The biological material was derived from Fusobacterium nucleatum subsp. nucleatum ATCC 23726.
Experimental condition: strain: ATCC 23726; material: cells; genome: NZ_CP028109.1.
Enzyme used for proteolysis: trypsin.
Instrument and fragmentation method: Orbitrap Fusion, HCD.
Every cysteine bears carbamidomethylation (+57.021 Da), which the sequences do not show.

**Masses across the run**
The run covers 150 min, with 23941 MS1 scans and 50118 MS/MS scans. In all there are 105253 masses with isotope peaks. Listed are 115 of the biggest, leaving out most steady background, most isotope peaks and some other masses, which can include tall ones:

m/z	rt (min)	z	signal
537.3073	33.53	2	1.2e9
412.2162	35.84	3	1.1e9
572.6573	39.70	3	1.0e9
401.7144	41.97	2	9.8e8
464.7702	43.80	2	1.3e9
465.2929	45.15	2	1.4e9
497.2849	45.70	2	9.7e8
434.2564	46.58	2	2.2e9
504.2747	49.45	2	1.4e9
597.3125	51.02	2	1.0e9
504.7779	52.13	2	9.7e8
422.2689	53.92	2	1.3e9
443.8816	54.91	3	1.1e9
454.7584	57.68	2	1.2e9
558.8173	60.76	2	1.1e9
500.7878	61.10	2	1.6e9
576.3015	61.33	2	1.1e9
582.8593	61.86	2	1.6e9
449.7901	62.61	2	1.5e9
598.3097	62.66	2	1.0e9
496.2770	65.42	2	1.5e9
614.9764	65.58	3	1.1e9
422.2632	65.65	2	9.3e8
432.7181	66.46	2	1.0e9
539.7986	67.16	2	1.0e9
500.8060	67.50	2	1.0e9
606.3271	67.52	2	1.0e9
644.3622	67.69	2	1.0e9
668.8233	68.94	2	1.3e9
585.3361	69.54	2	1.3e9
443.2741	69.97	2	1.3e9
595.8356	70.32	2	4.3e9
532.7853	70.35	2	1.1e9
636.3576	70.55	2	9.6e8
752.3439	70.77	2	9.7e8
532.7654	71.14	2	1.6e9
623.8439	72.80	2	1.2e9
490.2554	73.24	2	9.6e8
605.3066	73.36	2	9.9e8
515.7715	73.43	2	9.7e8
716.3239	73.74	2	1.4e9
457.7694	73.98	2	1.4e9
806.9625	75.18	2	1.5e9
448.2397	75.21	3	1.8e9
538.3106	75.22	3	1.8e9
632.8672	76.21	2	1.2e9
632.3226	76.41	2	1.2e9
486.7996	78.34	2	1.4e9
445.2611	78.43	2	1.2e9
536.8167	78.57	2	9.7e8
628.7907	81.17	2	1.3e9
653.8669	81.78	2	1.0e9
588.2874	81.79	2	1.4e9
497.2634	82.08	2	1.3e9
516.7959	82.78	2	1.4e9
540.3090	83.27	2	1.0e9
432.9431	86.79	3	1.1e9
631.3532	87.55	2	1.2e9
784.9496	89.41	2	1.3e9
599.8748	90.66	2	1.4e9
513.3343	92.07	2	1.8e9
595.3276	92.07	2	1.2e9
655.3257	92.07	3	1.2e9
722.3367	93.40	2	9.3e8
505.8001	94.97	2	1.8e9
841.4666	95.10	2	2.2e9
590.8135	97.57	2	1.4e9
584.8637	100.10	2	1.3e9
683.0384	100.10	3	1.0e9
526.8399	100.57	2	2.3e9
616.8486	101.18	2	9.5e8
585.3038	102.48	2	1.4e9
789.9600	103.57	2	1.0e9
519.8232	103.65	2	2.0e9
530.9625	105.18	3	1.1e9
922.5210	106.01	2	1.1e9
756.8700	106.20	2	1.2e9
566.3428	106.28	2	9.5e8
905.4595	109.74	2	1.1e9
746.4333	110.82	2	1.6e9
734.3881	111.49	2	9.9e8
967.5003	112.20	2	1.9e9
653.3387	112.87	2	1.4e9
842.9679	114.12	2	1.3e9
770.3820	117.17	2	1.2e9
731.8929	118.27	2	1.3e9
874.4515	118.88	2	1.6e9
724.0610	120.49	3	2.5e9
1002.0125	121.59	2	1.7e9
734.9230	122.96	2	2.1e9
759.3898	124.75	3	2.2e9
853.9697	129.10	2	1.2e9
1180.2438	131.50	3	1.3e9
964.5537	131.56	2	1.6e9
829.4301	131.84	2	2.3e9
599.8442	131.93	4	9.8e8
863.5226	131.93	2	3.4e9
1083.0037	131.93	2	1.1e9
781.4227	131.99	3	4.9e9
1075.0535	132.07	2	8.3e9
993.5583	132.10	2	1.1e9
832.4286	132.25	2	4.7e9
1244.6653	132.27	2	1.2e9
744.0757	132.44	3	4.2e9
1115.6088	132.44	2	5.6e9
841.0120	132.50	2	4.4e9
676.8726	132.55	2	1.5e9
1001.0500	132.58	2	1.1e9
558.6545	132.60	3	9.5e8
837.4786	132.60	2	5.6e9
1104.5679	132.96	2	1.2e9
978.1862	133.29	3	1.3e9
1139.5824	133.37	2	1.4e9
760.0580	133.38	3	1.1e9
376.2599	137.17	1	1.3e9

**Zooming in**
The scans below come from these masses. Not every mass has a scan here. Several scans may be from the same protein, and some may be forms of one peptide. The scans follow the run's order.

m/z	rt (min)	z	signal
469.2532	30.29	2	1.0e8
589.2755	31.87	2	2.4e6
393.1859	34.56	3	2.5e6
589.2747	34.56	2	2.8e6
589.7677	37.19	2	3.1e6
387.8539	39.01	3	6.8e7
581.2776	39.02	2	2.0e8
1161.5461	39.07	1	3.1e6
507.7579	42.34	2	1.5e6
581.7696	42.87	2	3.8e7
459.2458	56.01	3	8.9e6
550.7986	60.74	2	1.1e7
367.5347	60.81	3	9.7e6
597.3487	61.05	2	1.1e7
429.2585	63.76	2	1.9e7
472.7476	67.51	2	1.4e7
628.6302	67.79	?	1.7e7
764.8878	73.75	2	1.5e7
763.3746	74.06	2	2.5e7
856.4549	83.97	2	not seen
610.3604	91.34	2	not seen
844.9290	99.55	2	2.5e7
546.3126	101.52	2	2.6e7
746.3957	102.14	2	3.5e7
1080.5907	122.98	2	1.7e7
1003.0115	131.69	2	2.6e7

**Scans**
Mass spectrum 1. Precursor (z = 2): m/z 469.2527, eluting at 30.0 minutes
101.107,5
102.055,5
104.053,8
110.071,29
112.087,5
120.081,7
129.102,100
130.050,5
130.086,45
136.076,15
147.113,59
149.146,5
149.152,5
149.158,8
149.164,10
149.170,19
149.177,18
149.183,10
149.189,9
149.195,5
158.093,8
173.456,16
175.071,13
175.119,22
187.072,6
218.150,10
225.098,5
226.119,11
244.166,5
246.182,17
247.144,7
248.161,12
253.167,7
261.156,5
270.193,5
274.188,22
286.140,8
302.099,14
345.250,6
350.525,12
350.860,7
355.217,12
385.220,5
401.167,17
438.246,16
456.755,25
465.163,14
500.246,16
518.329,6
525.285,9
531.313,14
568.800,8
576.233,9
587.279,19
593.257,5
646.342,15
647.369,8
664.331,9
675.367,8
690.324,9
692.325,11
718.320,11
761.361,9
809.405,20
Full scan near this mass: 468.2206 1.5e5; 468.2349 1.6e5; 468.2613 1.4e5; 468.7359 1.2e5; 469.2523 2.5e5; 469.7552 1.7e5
Matched peaks: y1 = 147.113, y2 = 246.182, y3 = 345.250, y5 = 531.313, y6 = 646.342, y7 = 809.405, b5 = 593.257, b6 = 692.325, y1-H2O = 129.102, y1-NH3 = 130.086, b5-NH3 = 576.233, a1 = 101.107, a6 = 664.331, int(GEV) = 286.140, int(DGE) = 302.099, int(DGEV) = 401.167, int(YDGE) = 465.163, imm(E) = 102.055, imm(Y) = 136.076
Suggested sequence: KYDGEVVK
Chance of being right: 99%
Alternatives: none found

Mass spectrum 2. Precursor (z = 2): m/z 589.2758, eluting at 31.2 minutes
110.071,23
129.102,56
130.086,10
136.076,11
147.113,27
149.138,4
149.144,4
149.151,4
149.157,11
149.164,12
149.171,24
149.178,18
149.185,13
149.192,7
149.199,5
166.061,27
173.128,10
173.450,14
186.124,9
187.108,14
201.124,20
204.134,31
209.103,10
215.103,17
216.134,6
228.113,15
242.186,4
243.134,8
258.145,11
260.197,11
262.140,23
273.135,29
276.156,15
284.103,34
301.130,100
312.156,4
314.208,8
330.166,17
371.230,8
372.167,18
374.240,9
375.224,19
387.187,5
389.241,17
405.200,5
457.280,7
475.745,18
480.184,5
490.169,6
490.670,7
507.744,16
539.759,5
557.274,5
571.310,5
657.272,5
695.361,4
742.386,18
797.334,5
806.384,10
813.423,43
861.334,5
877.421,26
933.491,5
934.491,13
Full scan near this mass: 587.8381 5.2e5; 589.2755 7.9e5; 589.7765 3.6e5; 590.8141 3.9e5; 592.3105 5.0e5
Matched peaks: y1 = 147.113, y2 = 204.134, y4 = 374.240, y8 = 806.384, y9 = 877.421, y10 2+ = 507.744, b2 = 301.130, b3 = 372.167, b6 = 657.272, b8 = 861.334, y1-H2O = 129.102, y1-NH3 = 130.086, y2-H2O = 186.124, y2-NH3 = 187.108, y5-CH4SO = 457.280, y8-CH4SO = 742.386, y9-CH4SO = 813.423, y10-CH4SO 2+ = 475.745, b8-CH4SO = 797.334, a2 = 273.135, parent-CH4SO 2+ = 557.274, imm(H) = 110.071, imm(Y) = 136.076
Suggested sequence: YHAGNNM(ox)GIGK
Chance of being right: 99%
Alternatives: none found

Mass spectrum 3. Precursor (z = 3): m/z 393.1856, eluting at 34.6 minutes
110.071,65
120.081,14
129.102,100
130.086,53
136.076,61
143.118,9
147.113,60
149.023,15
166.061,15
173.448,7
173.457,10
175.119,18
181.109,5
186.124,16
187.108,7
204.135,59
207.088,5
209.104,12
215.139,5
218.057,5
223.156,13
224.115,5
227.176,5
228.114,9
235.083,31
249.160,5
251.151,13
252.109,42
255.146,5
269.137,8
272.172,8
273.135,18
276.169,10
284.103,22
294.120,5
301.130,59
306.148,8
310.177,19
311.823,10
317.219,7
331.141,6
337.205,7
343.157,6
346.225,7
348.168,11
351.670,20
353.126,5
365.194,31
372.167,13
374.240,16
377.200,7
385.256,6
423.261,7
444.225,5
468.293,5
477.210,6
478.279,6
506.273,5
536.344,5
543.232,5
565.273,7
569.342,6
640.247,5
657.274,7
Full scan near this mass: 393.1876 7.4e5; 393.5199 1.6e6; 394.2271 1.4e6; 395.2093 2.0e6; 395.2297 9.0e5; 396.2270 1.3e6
The same neutral mass as scan 2, at another charge, but 3 min later. Shared peaks include that scan's b2, b3, b6, y1, y2 and y4.
Matched peaks: y1 = 147.113, y2 = 204.135, y3 = 317.219, y4 = 374.240, b2 = 301.130, b3 = 372.167, b5 = 543.232, b6 = 657.274, y1-H2O = 129.102, y1-NH3 = 130.086, y2-H2O = 186.124, y2-NH3 = 187.108, b6-NH3 = 640.247, a2 = 273.135, int(HA-CO) = 181.109, int(HA) = 209.104, imm(H) = 110.071, imm(Y) = 136.076
Suggested sequence: YHAGNNM(ox)GIGK
Chance of being right: 99%
Alternatives: none found

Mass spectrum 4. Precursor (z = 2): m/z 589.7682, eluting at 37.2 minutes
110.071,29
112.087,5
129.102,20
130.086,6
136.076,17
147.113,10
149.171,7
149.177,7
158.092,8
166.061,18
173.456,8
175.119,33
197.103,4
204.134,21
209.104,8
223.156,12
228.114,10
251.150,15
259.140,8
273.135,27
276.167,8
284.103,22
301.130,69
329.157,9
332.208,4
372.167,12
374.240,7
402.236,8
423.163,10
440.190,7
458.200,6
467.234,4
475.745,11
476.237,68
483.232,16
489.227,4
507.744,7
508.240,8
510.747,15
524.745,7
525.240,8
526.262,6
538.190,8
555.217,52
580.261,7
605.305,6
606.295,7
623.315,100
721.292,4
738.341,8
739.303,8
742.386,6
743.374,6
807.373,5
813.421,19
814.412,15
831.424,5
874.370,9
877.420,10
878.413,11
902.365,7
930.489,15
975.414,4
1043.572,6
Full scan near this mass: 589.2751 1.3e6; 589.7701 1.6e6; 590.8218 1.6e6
Relative to scan 2, this peptide measures about 0.98 Da heavier. Shared peaks include that scan's b2, b3, y1, y2 and y4. Shifted by that mass, divided by the ion's charge: that scan's y8 to 807.373, y9 to 878.413, y10 2+ to 508.240.
Matched peaks: y1 = 147.113, y2 = 204.134, y4 = 374.240, y8 = 807.373, y9 = 878.413, y10 2+ = 508.240, b2 = 301.130, b3 = 372.167, y1-H2O = 129.102, y1-NH3 = 130.086, y8-CH4SO = 743.374, y9-CH4SO = 814.412, y10-CH4SO 2+ = 476.237, a2 = 273.135, imm(H) = 110.071, imm(Y) = 136.076
Suggested sequence: YHAGN(deam)NM(ox)GIGK
Chance of being right: 55%
Alternatives: YHAGNN(deam)M(ox)GIGK, 40%
The site of the modification is ambiguous.

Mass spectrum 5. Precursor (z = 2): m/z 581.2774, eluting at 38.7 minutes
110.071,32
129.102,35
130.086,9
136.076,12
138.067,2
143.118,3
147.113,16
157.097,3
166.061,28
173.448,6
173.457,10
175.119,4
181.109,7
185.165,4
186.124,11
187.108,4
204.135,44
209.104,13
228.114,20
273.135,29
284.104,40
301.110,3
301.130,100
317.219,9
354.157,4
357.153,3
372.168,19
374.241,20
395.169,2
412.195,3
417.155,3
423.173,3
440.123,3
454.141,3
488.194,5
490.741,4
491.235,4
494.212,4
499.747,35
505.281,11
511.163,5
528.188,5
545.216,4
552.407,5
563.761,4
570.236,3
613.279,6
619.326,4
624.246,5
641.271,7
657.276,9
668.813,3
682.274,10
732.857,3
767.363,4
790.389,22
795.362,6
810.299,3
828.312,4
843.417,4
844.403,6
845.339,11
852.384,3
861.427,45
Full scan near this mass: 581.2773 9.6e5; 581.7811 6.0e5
Relative to scan 3, this peptide measures about 15.99 Da lighter. Recurring here: that scan's b2, b3, b6, y1, y2, y3 and y4.
Matched peaks: y1 = 147.113, y2 = 204.135, y3 = 317.219, y4 = 374.241, y5 = 505.281, y6 = 619.326, y8 = 790.389, y9 = 861.427, y10 2+ = 499.747, b2 = 301.130, b3 = 372.168, b6 = 657.276, b8 = 845.339, b8 2+ = 423.173, y1-H2O = 129.102, y1-NH3 = 130.086, y2-H2O = 186.124, y2-NH3 = 187.108, y9-NH3 = 844.403, y10-NH3 2+ = 491.235, b3-H2O = 354.157, b8-NH3 = 828.312, a2 = 273.135, int(HA-CO) = 181.109, int(HA) = 209.104, int(AGNN) = 357.153, int(GNNM) = 417.155, imm(H) = 110.071, imm(Y) = 136.076
Suggested sequence: YHAGNNMGIGK
Chance of being right: 99%
Alternatives: none found

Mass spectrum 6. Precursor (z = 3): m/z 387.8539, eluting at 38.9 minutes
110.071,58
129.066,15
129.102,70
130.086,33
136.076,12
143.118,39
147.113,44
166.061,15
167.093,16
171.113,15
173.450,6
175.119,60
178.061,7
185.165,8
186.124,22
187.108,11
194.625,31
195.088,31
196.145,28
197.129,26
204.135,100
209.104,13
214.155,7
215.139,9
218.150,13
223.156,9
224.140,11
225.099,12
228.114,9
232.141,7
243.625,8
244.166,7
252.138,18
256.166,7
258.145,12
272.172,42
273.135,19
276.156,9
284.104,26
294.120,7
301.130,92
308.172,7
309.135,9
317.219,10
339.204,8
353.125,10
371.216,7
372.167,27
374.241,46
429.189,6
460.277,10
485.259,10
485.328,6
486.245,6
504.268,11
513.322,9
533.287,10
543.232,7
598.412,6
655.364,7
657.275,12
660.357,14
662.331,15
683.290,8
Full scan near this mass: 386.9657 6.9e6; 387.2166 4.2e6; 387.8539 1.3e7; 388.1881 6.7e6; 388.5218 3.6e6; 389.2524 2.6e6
Same neutral mass as scan 5, at another charge and at about the same time. Shared peaks include that scan's b2, b3, b6, y1, y2, y3 and y4.
Matched peaks: y1 = 147.113, y2 = 204.135, y3 = 317.219, y4 = 374.241, b2 = 301.130, b3 = 372.167, b4 = 429.189, b5 = 543.232, b6 = 657.275, y1-H2O = 129.102, y1-NH3 = 130.086, y2-H2O = 186.124, y2-NH3 = 187.108, a2 = 273.135, imm(H) = 110.071, imm(Y) = 136.076
Suggested sequence: YHAGNNMGIGK
Chance of being right: 99%
Alternatives: none found

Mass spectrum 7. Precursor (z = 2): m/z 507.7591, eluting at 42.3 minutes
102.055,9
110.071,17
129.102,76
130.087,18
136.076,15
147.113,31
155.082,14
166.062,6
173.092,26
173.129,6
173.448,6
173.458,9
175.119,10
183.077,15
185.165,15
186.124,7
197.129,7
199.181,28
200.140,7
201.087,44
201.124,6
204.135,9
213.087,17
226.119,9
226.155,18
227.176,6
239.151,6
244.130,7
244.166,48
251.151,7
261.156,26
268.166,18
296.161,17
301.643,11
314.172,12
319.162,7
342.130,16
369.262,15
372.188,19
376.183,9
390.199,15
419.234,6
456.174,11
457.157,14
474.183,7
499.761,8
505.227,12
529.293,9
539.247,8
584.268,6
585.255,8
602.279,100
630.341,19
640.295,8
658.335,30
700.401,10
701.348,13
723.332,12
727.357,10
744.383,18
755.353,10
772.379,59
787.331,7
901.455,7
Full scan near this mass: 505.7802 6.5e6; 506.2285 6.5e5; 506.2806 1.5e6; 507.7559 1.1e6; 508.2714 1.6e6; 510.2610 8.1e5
Matched peaks: y1 = 147.113, y2 = 261.156, y3 = 390.199, y4 = 505.227, y5 = 602.279, y5 2+ = 301.643, y6 = 701.348, b2 = 201.087, b3 = 314.172, y1-H2O = 129.102, y1-NH3 = 130.087, y2-NH3 = 244.130, y3-H2O = 372.188, y5-H2O = 584.268, y5-NH3 = 585.255, b2-H2O = 183.077, b3-H2O = 296.161, a1 = 102.055, a2 = 173.092, int(PDE) = 342.130, int(PDEN) = 456.174
Suggested sequence: EAIVPDENK
Chance of being right: 99%
Alternatives: none found
Likely co-fragmented peptide: LIM(ox)TYNDK/2 at m/z 507.25, with b2 = 227.176, y3 = 376.183, y4 = 539.247, y5 = 640.295, y6 = 787.331

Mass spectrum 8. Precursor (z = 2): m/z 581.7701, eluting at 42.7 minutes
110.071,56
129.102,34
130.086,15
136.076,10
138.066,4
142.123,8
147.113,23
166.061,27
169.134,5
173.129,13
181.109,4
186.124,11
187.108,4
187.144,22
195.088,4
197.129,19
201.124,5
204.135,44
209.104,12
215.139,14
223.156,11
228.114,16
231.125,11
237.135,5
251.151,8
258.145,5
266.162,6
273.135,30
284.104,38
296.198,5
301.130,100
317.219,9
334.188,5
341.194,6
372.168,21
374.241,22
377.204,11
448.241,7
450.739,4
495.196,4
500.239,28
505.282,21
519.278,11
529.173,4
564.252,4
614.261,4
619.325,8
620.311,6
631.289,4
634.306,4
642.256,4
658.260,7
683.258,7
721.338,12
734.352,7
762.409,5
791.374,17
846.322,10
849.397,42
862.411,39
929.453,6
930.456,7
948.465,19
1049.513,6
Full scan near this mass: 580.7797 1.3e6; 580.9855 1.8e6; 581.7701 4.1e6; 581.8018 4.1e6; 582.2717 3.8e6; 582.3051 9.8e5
Relative to scan 5, the neutral mass is about 0.99 Da heavier. The peaks in common include scan 5's b2, b3, y1, y2, y3, y4 and y5. Moved by the same mass: scan 5's b6 to 658.260, b8 to 846.322, y6 to 620.311, y8 to 791.374, y9 to 862.411.
Matched peaks: y1 = 147.113, y2 = 204.135, y3 = 317.219, y4 = 374.241, y5 = 505.282, y6 = 620.311, y7 = 734.352, y8 = 791.374, y9 = 862.411, y10 2+ = 500.239, b2 = 301.130, b3 = 372.168, b6 = 658.260, b8 = 846.322, y1-H2O = 129.102, y1-NH3 = 130.086, y2-H2O = 186.124, y2-NH3 = 187.108, a2 = 273.135, int(HA-CO) = 181.109, int(HA) = 209.104, imm(H) = 110.071, imm(Y) = 136.076
Suggested sequence: YHAGNN(deam)MGIGK
Chance of being right: 65%
Alternatives: YHAGN(deam)NMGIGK, 35%
The site of the modification is ambiguous.

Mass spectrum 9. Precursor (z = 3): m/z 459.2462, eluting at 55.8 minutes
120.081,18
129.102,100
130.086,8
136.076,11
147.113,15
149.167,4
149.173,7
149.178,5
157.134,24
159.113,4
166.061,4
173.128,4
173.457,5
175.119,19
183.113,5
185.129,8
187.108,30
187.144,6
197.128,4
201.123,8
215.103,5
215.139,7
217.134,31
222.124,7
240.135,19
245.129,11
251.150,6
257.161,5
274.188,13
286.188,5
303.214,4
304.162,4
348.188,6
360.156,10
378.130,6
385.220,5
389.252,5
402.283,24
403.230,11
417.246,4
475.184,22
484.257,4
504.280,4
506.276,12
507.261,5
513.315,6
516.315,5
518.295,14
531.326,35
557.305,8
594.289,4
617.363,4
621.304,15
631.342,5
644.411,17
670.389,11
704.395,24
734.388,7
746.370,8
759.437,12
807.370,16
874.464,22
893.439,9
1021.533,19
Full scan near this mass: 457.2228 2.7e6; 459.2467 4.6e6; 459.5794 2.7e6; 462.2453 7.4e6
Matched peaks: y1 = 147.113, y2 = 303.214, y3 = 402.283, y4 = 531.326, y5 = 644.411, y6 = 759.437, y7 = 874.464, y8 = 1021.533, y1-H2O = 129.102, y1-NH3 = 130.086, y2-NH3 = 286.188, y4-H2O = 513.315, y4-H2O 2+ = 257.161, b2-H2O = 240.135, b4-H2O = 484.257, int(PFD) = 360.156, int(FDD) = 378.130, int(EVR) = 385.220, int(PFDD) = 475.184, imm(F) = 120.081
Suggested sequence: EKPFDDIEVRK
Chance of being right: 99%
Alternatives: none found

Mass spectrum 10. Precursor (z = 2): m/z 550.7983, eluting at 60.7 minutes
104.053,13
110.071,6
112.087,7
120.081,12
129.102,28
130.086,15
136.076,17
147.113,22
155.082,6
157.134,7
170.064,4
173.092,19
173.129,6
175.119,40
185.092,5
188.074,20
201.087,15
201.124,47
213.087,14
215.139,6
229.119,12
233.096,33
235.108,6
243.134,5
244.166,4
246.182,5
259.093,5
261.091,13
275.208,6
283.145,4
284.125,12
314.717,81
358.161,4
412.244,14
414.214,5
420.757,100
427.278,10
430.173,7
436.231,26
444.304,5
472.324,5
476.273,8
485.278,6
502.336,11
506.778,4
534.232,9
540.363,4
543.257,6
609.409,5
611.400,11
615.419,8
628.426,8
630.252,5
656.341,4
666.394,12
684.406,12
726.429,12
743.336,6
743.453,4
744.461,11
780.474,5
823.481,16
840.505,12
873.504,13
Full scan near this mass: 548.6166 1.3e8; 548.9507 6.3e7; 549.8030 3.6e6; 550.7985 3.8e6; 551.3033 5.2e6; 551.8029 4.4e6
Matched peaks: y1 = 175.119, y3 = 444.304, y5 = 628.426, y5 2+ = 314.717, y6 = 743.453, y7 = 840.505, y7 2+ = 420.757, y8 2+ = 485.278, b2 = 261.091, y3-NH3 = 427.278, y4-NH3 = 540.363, y5-NH3 = 611.400, y6-NH3 = 726.429, y7-NH3 = 823.481, y7-NH3 2+ = 412.244, y8-H2O 2+ = 476.273, a2 = 233.096, int(PD-CO) = 185.092, int(PD) = 213.087, int(PDA) = 284.125, int(PDAILR) = 666.394, imm(M) = 104.053, imm(R-NH3) = 112.087
Suggested sequence: MEPDAILRR
Chance of being right: 99%
Alternatives: none found

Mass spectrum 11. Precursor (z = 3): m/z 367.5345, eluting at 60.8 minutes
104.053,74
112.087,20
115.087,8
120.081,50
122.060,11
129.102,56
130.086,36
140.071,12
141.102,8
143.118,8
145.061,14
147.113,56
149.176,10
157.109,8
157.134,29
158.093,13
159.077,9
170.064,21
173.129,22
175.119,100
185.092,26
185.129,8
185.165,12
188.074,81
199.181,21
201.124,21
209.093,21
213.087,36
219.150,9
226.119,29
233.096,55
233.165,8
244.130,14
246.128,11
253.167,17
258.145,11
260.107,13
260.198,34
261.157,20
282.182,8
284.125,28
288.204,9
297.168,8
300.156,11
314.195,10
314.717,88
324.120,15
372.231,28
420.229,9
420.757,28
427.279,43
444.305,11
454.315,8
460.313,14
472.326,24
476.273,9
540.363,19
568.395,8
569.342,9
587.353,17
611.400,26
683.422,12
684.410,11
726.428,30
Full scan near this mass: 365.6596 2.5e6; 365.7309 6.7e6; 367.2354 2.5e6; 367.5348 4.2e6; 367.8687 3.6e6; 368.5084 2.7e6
Same neutral mass as scan 10, in a different charge state and at about the same time. The peaks in common include that scan's y1, y3, y5 2+ and y7 2+.
Matched peaks: y1 = 175.119, y3 = 444.305, y5 2+ = 314.717, y6 2+ = 372.231, y7 2+ = 420.757, y1-H2O = 157.109, y1-NH3 = 158.093, y2-NH3 = 314.195, y3-NH3 = 427.279, y4-NH3 = 540.363, y5-NH3 = 611.400, y6-NH3 = 726.428, y8-H2O 2+ = 476.273, a2 = 233.096, int(PDA) = 284.125, int(DAI) = 300.156, int(AILR) = 454.315, imm(M) = 104.053, imm(R-NH3) = 112.087
Suggested sequence: MEPDAILRR
Chance of being right: 99%
Alternatives: none found

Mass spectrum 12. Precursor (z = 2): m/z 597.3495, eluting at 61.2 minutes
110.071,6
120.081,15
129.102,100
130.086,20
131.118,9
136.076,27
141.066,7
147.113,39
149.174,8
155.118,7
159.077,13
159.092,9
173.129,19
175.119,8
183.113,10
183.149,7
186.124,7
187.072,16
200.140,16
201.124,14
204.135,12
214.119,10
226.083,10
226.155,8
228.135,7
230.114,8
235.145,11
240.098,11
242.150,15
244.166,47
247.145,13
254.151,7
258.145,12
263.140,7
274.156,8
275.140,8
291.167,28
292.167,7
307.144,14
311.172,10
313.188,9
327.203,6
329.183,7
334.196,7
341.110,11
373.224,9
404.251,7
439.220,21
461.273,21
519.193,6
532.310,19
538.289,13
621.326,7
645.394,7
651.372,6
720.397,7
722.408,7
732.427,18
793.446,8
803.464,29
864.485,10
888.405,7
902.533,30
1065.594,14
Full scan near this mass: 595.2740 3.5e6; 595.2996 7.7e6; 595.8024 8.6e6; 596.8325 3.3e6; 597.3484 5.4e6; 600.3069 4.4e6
Matched peaks: y1 = 147.113, y2 = 204.135, y3 = 291.167, y4 = 404.251, y5 = 461.273, y6 = 532.310, y7 = 645.394, y8 = 732.427, y9 = 803.464, y10 = 902.533, y11 = 1065.594, b2 = 292.167, y1-H2O = 129.102, y1-NH3 = 130.086, y2-H2O = 186.124, y6-NH3 2+ = 258.145, b2-H2O = 274.156, b2-NH3 = 275.140, b3-H2O = 373.224, int(LAG) = 242.150, imm(Y) = 136.076
Suggested sequence: KYVASLAGLSGK
Chance of being right: 99%
Alternatives: none found
Likely co-fragmented peptide: VTQAAALVYEK/2 at m/z 596.83, with b2 = 201.124, b3 = 329.183, y3 = 439.220, y4 = 538.289, y5 = 651.372, y6 = 722.408, y7 = 793.446, y8 = 864.485

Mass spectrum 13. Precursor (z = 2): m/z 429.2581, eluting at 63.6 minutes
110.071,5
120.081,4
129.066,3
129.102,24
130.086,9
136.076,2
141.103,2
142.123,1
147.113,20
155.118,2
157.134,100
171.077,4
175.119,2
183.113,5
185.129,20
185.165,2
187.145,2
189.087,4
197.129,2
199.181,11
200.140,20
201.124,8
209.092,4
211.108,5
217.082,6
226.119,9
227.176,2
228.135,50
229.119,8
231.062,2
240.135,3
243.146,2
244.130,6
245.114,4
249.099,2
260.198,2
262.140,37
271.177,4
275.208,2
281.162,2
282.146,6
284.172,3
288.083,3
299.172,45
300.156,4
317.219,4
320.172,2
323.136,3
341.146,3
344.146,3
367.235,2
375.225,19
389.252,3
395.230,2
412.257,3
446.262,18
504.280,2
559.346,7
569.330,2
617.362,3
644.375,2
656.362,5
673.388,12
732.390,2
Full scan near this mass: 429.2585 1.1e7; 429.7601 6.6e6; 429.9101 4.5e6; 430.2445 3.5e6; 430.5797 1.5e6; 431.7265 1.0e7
Matched peaks: y1 = 147.113, y2 = 262.140, y3 = 375.225, y4 = 446.262, y5 = 559.346, y6 = 673.388, b2 = 185.129, b3 = 299.172, b4 = 412.257, y1-H2O = 129.102, y1-NH3 = 130.086, y2-H2O = 244.130, y2-NH3 = 245.114, y6-NH3 = 656.362, b3-H2O = 281.162, b3-NH3 = 282.146, b4-NH3 = 395.230, a2 = 157.134, a3 = 271.177, int(IN-CO) = 200.140, int(ID-CO) = 201.124, int(IN) = 228.135, int(ID) = 229.119, int(AID) = 300.156
Suggested sequence: AINLAIDK
Chance of being right: 99%
Alternatives: none found

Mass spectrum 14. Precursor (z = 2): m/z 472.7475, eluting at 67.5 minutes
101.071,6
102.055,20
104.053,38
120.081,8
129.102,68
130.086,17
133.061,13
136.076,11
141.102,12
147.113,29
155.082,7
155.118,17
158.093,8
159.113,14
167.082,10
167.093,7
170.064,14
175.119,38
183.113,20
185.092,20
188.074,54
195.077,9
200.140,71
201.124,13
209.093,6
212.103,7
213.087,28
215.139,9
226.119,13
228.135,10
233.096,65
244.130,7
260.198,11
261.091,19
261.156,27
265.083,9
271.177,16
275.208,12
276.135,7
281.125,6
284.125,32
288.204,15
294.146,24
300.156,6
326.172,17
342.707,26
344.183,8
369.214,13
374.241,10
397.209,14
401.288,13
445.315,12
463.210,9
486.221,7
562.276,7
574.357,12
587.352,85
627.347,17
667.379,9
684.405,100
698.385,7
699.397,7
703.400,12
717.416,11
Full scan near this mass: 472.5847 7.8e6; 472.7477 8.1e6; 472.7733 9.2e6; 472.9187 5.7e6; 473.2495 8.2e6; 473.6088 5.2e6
Compared with scan 11, the neutral mass is about 156.10 Da lighter. Shared peaks include scan 11's y1. Moved by the same mass, divided by the ion's charge: scan 11's y3 to 288.204 (y2 here), y7 2+ to 342.707 (y6 2+ here).
Matched peaks: y1 = 175.119, y2 = 288.204, y3 = 401.288, y5 = 587.352, y6 = 684.405, y6 2+ = 342.707, b2 = 261.091, y1-NH3 = 158.093, y2-NH3 = 271.177, y6-NH3 = 667.379, a2 = 233.096, int(PDA) = 284.125, int(DAI) = 300.156, int(PDAI) = 397.209, imm(E) = 102.055, imm(M) = 104.053
Suggested sequence: MEPDAILR
Chance of being right: 98%
Alternatives: none found

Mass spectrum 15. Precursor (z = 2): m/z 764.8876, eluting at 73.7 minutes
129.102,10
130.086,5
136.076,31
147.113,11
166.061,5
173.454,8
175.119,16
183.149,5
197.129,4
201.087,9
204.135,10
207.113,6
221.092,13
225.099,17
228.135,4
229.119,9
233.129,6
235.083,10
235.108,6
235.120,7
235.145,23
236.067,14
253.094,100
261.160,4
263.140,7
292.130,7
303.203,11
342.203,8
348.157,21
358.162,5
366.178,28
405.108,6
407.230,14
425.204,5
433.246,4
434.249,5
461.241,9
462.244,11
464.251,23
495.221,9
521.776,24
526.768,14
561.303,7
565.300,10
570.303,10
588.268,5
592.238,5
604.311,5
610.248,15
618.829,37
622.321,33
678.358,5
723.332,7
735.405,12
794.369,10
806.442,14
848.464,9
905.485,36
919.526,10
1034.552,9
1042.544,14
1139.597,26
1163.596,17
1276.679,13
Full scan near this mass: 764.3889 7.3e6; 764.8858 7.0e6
Matched peaks: y1 = 147.113, y3 = 407.230, y4 = 464.251, y5 = 565.300, y6 = 622.321, y7 = 735.405, y8 = 806.442, y9 = 919.526, y10 = 1034.552, y11 = 1163.596, y12 = 1276.679, b2 = 253.094, b3 = 366.178, b4 = 495.221, b5 = 610.248, b6 = 723.332, b7 = 794.369, y1-H2O = 129.102, y1-NH3 = 130.086, y6-H2O = 604.311, b2-H2O = 235.083, b5-H2O = 592.238, a2 = 225.099, int(DI) = 229.119, int(LED) = 358.162, imm(Y) = 136.076
Suggested sequence: DHLEDIAIGTGPYK
Chance of being right: 99%
Alternatives: none found

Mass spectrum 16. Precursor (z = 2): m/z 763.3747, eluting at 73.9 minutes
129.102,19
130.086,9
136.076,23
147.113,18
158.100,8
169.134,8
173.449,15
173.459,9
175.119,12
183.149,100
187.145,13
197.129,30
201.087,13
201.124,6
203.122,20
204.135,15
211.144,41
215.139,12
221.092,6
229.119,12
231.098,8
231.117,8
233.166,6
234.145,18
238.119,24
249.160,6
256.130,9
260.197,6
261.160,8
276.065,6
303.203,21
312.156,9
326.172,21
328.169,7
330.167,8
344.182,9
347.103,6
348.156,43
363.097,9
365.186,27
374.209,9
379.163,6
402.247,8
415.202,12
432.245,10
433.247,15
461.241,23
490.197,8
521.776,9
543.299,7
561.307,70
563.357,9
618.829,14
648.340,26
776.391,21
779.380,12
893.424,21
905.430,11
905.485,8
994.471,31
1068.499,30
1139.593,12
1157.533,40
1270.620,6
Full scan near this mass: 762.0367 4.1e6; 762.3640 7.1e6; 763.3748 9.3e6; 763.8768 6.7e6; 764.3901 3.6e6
Matched peaks: y1 = 147.113, y2 = 234.145, y3 = 365.186, y5 = 561.307, y6 = 648.340, y7 = 779.380, y8 = 893.424, y9 = 994.471, y10 = 1157.533, y11 = 1270.620, b3 = 256.130, y1-H2O = 129.102, y1-NH3 = 130.086, y3-NH3 = 348.156, y5-H2O = 543.299, b3-H2O = 238.119, int(PVM) = 328.169, int(PIY) = 374.209, int(YTN) = 379.163, int(MSPV) = 415.202, imm(Y) = 136.076
Suggested sequence: GTPIYTNMSPVMSK
Chance of being right: 99%
Alternatives: none found
Likely co-fragmented peptide: ITEIYEGTSEVQR/2 at m/z 762.88, with y1 = 175.119, b2 = 215.139, b3 = 344.182, y3 = 402.247, y7 = 776.391, y8 = 905.430, y9 = 1068.499

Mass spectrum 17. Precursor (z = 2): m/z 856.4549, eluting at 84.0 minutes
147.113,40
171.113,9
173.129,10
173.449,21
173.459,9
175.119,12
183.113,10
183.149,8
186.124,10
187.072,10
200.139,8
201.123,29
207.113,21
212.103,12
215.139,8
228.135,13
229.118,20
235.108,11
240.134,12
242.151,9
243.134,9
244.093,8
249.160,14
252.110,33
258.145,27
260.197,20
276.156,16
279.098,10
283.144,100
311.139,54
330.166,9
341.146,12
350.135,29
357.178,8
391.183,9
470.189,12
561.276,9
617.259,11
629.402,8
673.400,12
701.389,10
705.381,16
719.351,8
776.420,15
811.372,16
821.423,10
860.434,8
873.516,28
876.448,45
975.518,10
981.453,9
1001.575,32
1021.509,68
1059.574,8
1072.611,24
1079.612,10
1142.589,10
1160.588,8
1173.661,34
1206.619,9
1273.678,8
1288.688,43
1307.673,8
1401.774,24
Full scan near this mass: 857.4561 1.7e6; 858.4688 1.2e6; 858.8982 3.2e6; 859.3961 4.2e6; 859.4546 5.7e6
Matched peaks: y1 = 147.113, y2 = 260.197, y5 = 673.400, y7 = 873.516, y8 = 1001.575, y9 = 1072.611, y10 = 1173.661, y11 = 1288.688, y12 = 1401.774, y12 2+ = 701.389, b2 = 311.139, b9-H2O = 1021.509, a2 = 283.144, int(SI-CO) = 173.129, int(SI-H2O) = 183.113, int(SI) = 201.123, int(LD) = 229.118, int(QL) = 242.151, int(LDT) = 330.166
Suggested sequence: FYLDTAQSIREQLK
Chance of being right: 99%
Alternatives: none found

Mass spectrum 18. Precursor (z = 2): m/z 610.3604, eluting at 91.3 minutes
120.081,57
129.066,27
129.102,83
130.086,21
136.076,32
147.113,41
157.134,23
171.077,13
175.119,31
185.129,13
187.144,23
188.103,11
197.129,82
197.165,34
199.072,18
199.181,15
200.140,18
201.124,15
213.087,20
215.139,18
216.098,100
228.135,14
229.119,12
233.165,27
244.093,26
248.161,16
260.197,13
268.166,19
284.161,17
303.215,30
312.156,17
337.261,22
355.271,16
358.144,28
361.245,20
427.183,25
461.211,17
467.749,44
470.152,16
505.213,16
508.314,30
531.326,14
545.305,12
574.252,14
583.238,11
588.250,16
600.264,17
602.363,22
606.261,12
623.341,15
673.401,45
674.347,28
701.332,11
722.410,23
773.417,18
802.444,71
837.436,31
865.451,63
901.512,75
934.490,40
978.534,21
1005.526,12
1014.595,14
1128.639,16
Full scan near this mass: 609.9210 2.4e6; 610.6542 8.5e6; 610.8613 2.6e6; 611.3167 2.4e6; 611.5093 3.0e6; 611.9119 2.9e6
Matched peaks: y1 = 147.113, y2 = 260.197, y3 = 361.245, y4 = 508.314, y7 = 865.451, y8 = 978.534, b3 = 355.271, y1-H2O = 129.102, y1-NH3 = 130.086, b3-H2O = 337.261, imm(F) = 120.081
Suggested sequence: KLLPMEFTLK
Chance of being right: 99%
Alternatives: none found
Likely co-fragmented peptide: LTAPDVDFLTK/2 at m/z 610.33, with b2 = 215.139, y2 = 248.161, y5 = 623.341, y6 = 722.410, y7 = 837.436, y8 = 934.490, y9 = 1005.526

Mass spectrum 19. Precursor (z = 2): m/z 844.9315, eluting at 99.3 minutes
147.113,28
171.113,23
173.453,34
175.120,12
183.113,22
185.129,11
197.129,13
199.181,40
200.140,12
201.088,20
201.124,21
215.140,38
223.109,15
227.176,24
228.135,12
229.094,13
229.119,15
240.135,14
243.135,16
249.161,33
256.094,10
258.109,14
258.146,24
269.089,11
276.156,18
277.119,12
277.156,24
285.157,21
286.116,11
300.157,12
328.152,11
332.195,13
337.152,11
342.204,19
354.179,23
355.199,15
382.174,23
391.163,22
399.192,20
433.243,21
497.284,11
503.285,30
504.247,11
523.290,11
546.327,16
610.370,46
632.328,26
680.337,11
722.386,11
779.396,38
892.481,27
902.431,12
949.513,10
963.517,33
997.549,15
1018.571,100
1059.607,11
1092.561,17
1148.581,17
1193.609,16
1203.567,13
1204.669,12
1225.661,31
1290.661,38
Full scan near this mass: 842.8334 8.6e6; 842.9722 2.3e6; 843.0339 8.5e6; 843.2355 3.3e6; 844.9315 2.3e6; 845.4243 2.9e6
Matched peaks: y1 = 147.113, y2 = 276.156, y4 = 503.285, y5 = 632.328, y6 = 779.396, y7 = 892.481, y8 = 963.517, y9 = 1092.561, y10 = 1193.609, y11 = 1290.661, b2 = 171.113, b3 = 285.157, y2-H2O = 258.146, b4-NH3 = 382.174, int(GNN) = 286.116, int(PTE) = 328.152, int(ALF) = 332.195, int(FEN) = 391.163, int(LFEN) = 504.247
Suggested sequence: LGNNPTEALFENIEK
Chance of being right: 99%
Alternatives: none found

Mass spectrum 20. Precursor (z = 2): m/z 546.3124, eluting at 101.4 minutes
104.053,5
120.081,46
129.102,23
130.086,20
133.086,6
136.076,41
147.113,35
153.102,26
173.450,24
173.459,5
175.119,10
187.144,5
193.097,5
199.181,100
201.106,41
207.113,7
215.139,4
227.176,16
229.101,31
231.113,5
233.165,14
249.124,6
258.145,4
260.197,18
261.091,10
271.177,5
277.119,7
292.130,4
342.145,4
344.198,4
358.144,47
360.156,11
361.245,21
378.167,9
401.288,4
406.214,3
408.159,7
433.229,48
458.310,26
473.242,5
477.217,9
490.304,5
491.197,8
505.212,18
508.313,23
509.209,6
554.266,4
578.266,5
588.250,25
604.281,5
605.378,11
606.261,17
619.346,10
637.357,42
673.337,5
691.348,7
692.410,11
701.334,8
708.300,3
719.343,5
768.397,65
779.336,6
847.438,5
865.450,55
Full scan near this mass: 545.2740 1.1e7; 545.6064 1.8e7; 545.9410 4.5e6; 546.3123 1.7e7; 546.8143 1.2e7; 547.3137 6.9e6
Relative to scan 18, this peptide measures about 128.10 Da lighter. The peaks in common include scan 18's y1, y2, y3, y4 and y7. Moved by the same mass: that scan's b3 to 227.176 (b2 here).
Matched peaks: y1 = 147.113, y2 = 260.197, y3 = 361.245, y4 = 508.313, y5 = 637.357, y6 = 768.397, y7 = 865.450, y7 2+ = 433.229, b2 = 227.176, y1-H2O = 129.102, y1-NH3 = 130.086, y4-H2O = 490.304, y5-H2O = 619.346, y7-H2O = 847.438, a2 = 199.181, int(TL-CO) = 187.144, int(PM-CO) = 201.106, int(TL) = 215.139, int(PM) = 229.101, int(FT-H2O) = 231.113, int(FT) = 249.124, int(ME) = 261.091, int(EF) = 277.119, int(PME) = 358.144, int(EFT-H2O) = 360.156, int(EFT) = 378.167, int(MEF) = 408.159, int(PMEF) = 505.212, int(MEFT) = 509.209, int(PMEFT) = 606.261, int(PMEFTL) = 719.343, imm(M) = 104.053, imm(F) = 120.081
Suggested sequence: LLPMEFTLK
Chance of being right: 99%
Alternatives: none found

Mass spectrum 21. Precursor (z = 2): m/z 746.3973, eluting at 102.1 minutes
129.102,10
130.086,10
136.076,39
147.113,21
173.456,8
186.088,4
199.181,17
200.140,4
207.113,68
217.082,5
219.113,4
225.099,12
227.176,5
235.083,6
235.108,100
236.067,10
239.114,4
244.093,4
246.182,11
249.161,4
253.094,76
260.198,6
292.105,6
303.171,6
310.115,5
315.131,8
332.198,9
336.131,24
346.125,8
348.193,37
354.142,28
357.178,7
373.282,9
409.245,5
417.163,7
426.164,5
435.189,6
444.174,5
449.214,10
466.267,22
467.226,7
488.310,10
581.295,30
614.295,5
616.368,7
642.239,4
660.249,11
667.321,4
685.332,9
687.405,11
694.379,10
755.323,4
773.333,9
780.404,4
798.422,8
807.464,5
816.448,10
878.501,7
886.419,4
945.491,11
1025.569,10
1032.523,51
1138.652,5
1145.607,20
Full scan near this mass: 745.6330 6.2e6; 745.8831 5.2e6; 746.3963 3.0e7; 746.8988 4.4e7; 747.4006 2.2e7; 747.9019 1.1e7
Matched peaks: y1 = 147.113, y2 = 246.182, y3 = 409.245, y4 = 466.267, y5 = 581.295, y6 = 694.379, y7 = 807.464, y8 = 878.501, y9 = 1025.569, y10 = 1138.652, b2 = 253.094, b3 = 354.142, b4 = 467.226, b5 = 614.295, b6 = 685.332, b7 = 798.422, y1-H2O = 129.102, y1-NH3 = 130.086, b2-H2O = 235.083, b3-H2O = 336.131, b4-H2O = 449.214, b6-H2O = 667.321, b7-H2O = 780.404, a2 = 225.099, int(LI-CO) = 199.181, int(FA) = 219.113, int(LI) = 227.176, int(HT) = 239.114, int(LFA) = 332.198, int(DGYV) = 435.189, imm(Y) = 136.076
Suggested sequence: DHTLFALIDGYVK
Chance of being right: 99%
Alternatives: none found

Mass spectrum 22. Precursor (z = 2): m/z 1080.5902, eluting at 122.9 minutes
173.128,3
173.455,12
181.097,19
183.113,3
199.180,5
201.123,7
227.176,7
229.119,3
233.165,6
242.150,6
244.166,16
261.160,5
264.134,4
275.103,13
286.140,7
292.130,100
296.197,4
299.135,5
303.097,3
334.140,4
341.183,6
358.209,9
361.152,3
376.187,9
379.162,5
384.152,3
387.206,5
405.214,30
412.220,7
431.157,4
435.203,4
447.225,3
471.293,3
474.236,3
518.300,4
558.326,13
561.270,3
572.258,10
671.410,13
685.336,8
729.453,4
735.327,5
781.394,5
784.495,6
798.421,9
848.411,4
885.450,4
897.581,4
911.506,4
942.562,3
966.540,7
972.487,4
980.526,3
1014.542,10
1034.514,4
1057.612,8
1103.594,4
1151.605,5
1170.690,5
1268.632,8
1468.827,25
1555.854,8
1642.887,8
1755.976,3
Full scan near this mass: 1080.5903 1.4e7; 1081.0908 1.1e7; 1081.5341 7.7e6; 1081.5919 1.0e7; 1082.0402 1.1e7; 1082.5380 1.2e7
Matched peaks: y2 = 244.166, y3 = 358.209, y4 = 471.293, y5 = 558.326, y6 = 671.410, y7 = 784.495, y8 = 897.581, y9 = 1057.612, y10 = 1170.690, y13 = 1468.827, y14 = 1555.854, y15 = 1642.887, y16 = 1755.976, b2 = 292.130, b3 = 405.214, b4 = 518.300, y3-NH3 = 341.183, b2-NH3 = 275.103, b3-H2O = 387.206, b9-H2O = 972.487, a2 = 264.134, int(LS-CO) = 173.128, int(LS-H2O) = 183.113, int(IL-CO) = 199.180, int(LS) = 201.123, int(IL) = 227.176, int(QI) = 242.150, int(PSN) = 299.135, int(PSNL) = 412.220, int(PSNLCL) = 685.336
Suggested sequence: YQILSSPSNLCLILSLNPK
Chance of being right: 99%
Alternatives: none found

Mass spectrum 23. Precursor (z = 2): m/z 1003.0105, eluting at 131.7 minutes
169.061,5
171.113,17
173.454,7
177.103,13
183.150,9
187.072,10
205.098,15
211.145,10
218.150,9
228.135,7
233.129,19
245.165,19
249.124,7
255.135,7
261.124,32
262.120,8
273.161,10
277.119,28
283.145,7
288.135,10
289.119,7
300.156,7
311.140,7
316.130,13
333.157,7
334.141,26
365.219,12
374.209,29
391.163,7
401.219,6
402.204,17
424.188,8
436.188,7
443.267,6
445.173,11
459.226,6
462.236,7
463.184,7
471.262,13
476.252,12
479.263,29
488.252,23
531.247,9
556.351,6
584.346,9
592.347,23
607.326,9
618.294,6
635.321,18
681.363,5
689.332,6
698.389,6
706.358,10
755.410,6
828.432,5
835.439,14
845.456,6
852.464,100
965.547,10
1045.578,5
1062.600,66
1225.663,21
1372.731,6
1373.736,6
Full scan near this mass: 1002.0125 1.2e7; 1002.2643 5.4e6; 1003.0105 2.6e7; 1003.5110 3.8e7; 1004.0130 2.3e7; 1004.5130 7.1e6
Matched peaks: y2 = 218.150, y3 = 365.219, y4 = 479.263, y5 = 592.347, y6 = 755.410, y7 = 852.464, y8 = 965.547, y9 = 1062.600, y10 = 1225.663, y11 = 1372.731, b2 = 171.113, b3 = 300.156, y4-NH3 = 462.236, y7-NH3 = 835.439, y9-NH3 = 1045.578, int(EGF-H2O) = 316.130, int(NFA) = 333.157, int(EGF) = 334.141, int(YPL) = 374.209, int(FEF) = 424.188, int(EGFE) = 463.184, int(YPLP) = 471.262, int(PYLN) = 488.252, int(PLPYL) = 584.346, int(PYLNF) = 635.321, int(PLPYLN) = 698.389, int(PYLNFA) = 706.358, y11 M+1 = 1373.736
Suggested sequence: GIEGFEFYPLPYLNFAK
Chance of being right: 99%
Alternatives: none found

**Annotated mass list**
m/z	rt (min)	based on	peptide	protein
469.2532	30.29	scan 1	KYDGEVVK	rpmA
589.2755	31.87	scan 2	YHAGNNM(ox)GIGK	rpmA
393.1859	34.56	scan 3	YHAGNNM(ox)GIGK	rpmA
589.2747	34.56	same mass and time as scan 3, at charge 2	YHAGNNM(ox)GIGK	rpmA
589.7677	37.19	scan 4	YHAGN(deam)NM(ox)GIGK (site uncertain)	rpmA
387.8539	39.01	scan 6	YHAGNNMGIGK	rpmA
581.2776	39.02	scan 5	YHAGNNMGIGK	rpmA
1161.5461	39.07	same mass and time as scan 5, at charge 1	YHAGNNMGIGK	rpmA
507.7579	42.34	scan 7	EAIVPDENK	dppA
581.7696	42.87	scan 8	YHAGNN(deam)MGIGK (site uncertain)	rpmA
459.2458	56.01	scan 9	EKPFDDIEVRK	dppA
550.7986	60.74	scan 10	MEPDAILRR	dppA
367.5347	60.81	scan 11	MEPDAILRR	dppA
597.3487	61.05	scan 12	KYVASLAGLSGK	dppA
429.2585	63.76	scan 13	AINLAIDK	dppA
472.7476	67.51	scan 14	MEPDAILR	dppA
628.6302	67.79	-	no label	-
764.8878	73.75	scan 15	DHLEDIAIGTGPYK	dppA
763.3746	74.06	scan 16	GTPIYTNMSPVMSK	dppA
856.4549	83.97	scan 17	FYLDTAQSIREQLK	dppA
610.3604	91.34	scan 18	KLLPMEFTLK	dppA
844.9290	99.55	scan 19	LGNNPTEALFENIEK	dppA
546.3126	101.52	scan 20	LLPMEFTLK	dppA
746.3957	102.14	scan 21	DHTLFALIDGYVK	rpmA
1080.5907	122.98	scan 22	YQILSSPSNLCLILSLNPK	dppA
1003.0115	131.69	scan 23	GIEGFEFYPLPYLNFAK	dppA

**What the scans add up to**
- Scans 1, 2, 3, 4, 5, 6, 8 and 21: 3 peptides of Large ribosomal subunit protein bL27 (rpmA, Q8REI3). These scans cover residues 34-41 and 54-77 of its 94 residues.
- Scans 7, 9, 10, 11, 12, 13, 14, 15, 16, 17, 18, 19, 20, 22 and 23: 14 peptides of ABC transporter, substrate-binding protein, family 5 (dppA, D5RB36). These scans cover residues 123-137, 163-185, 250-287, 299-312, 335-344, 351-364, 389-409 and 474-490 of its 495 residues.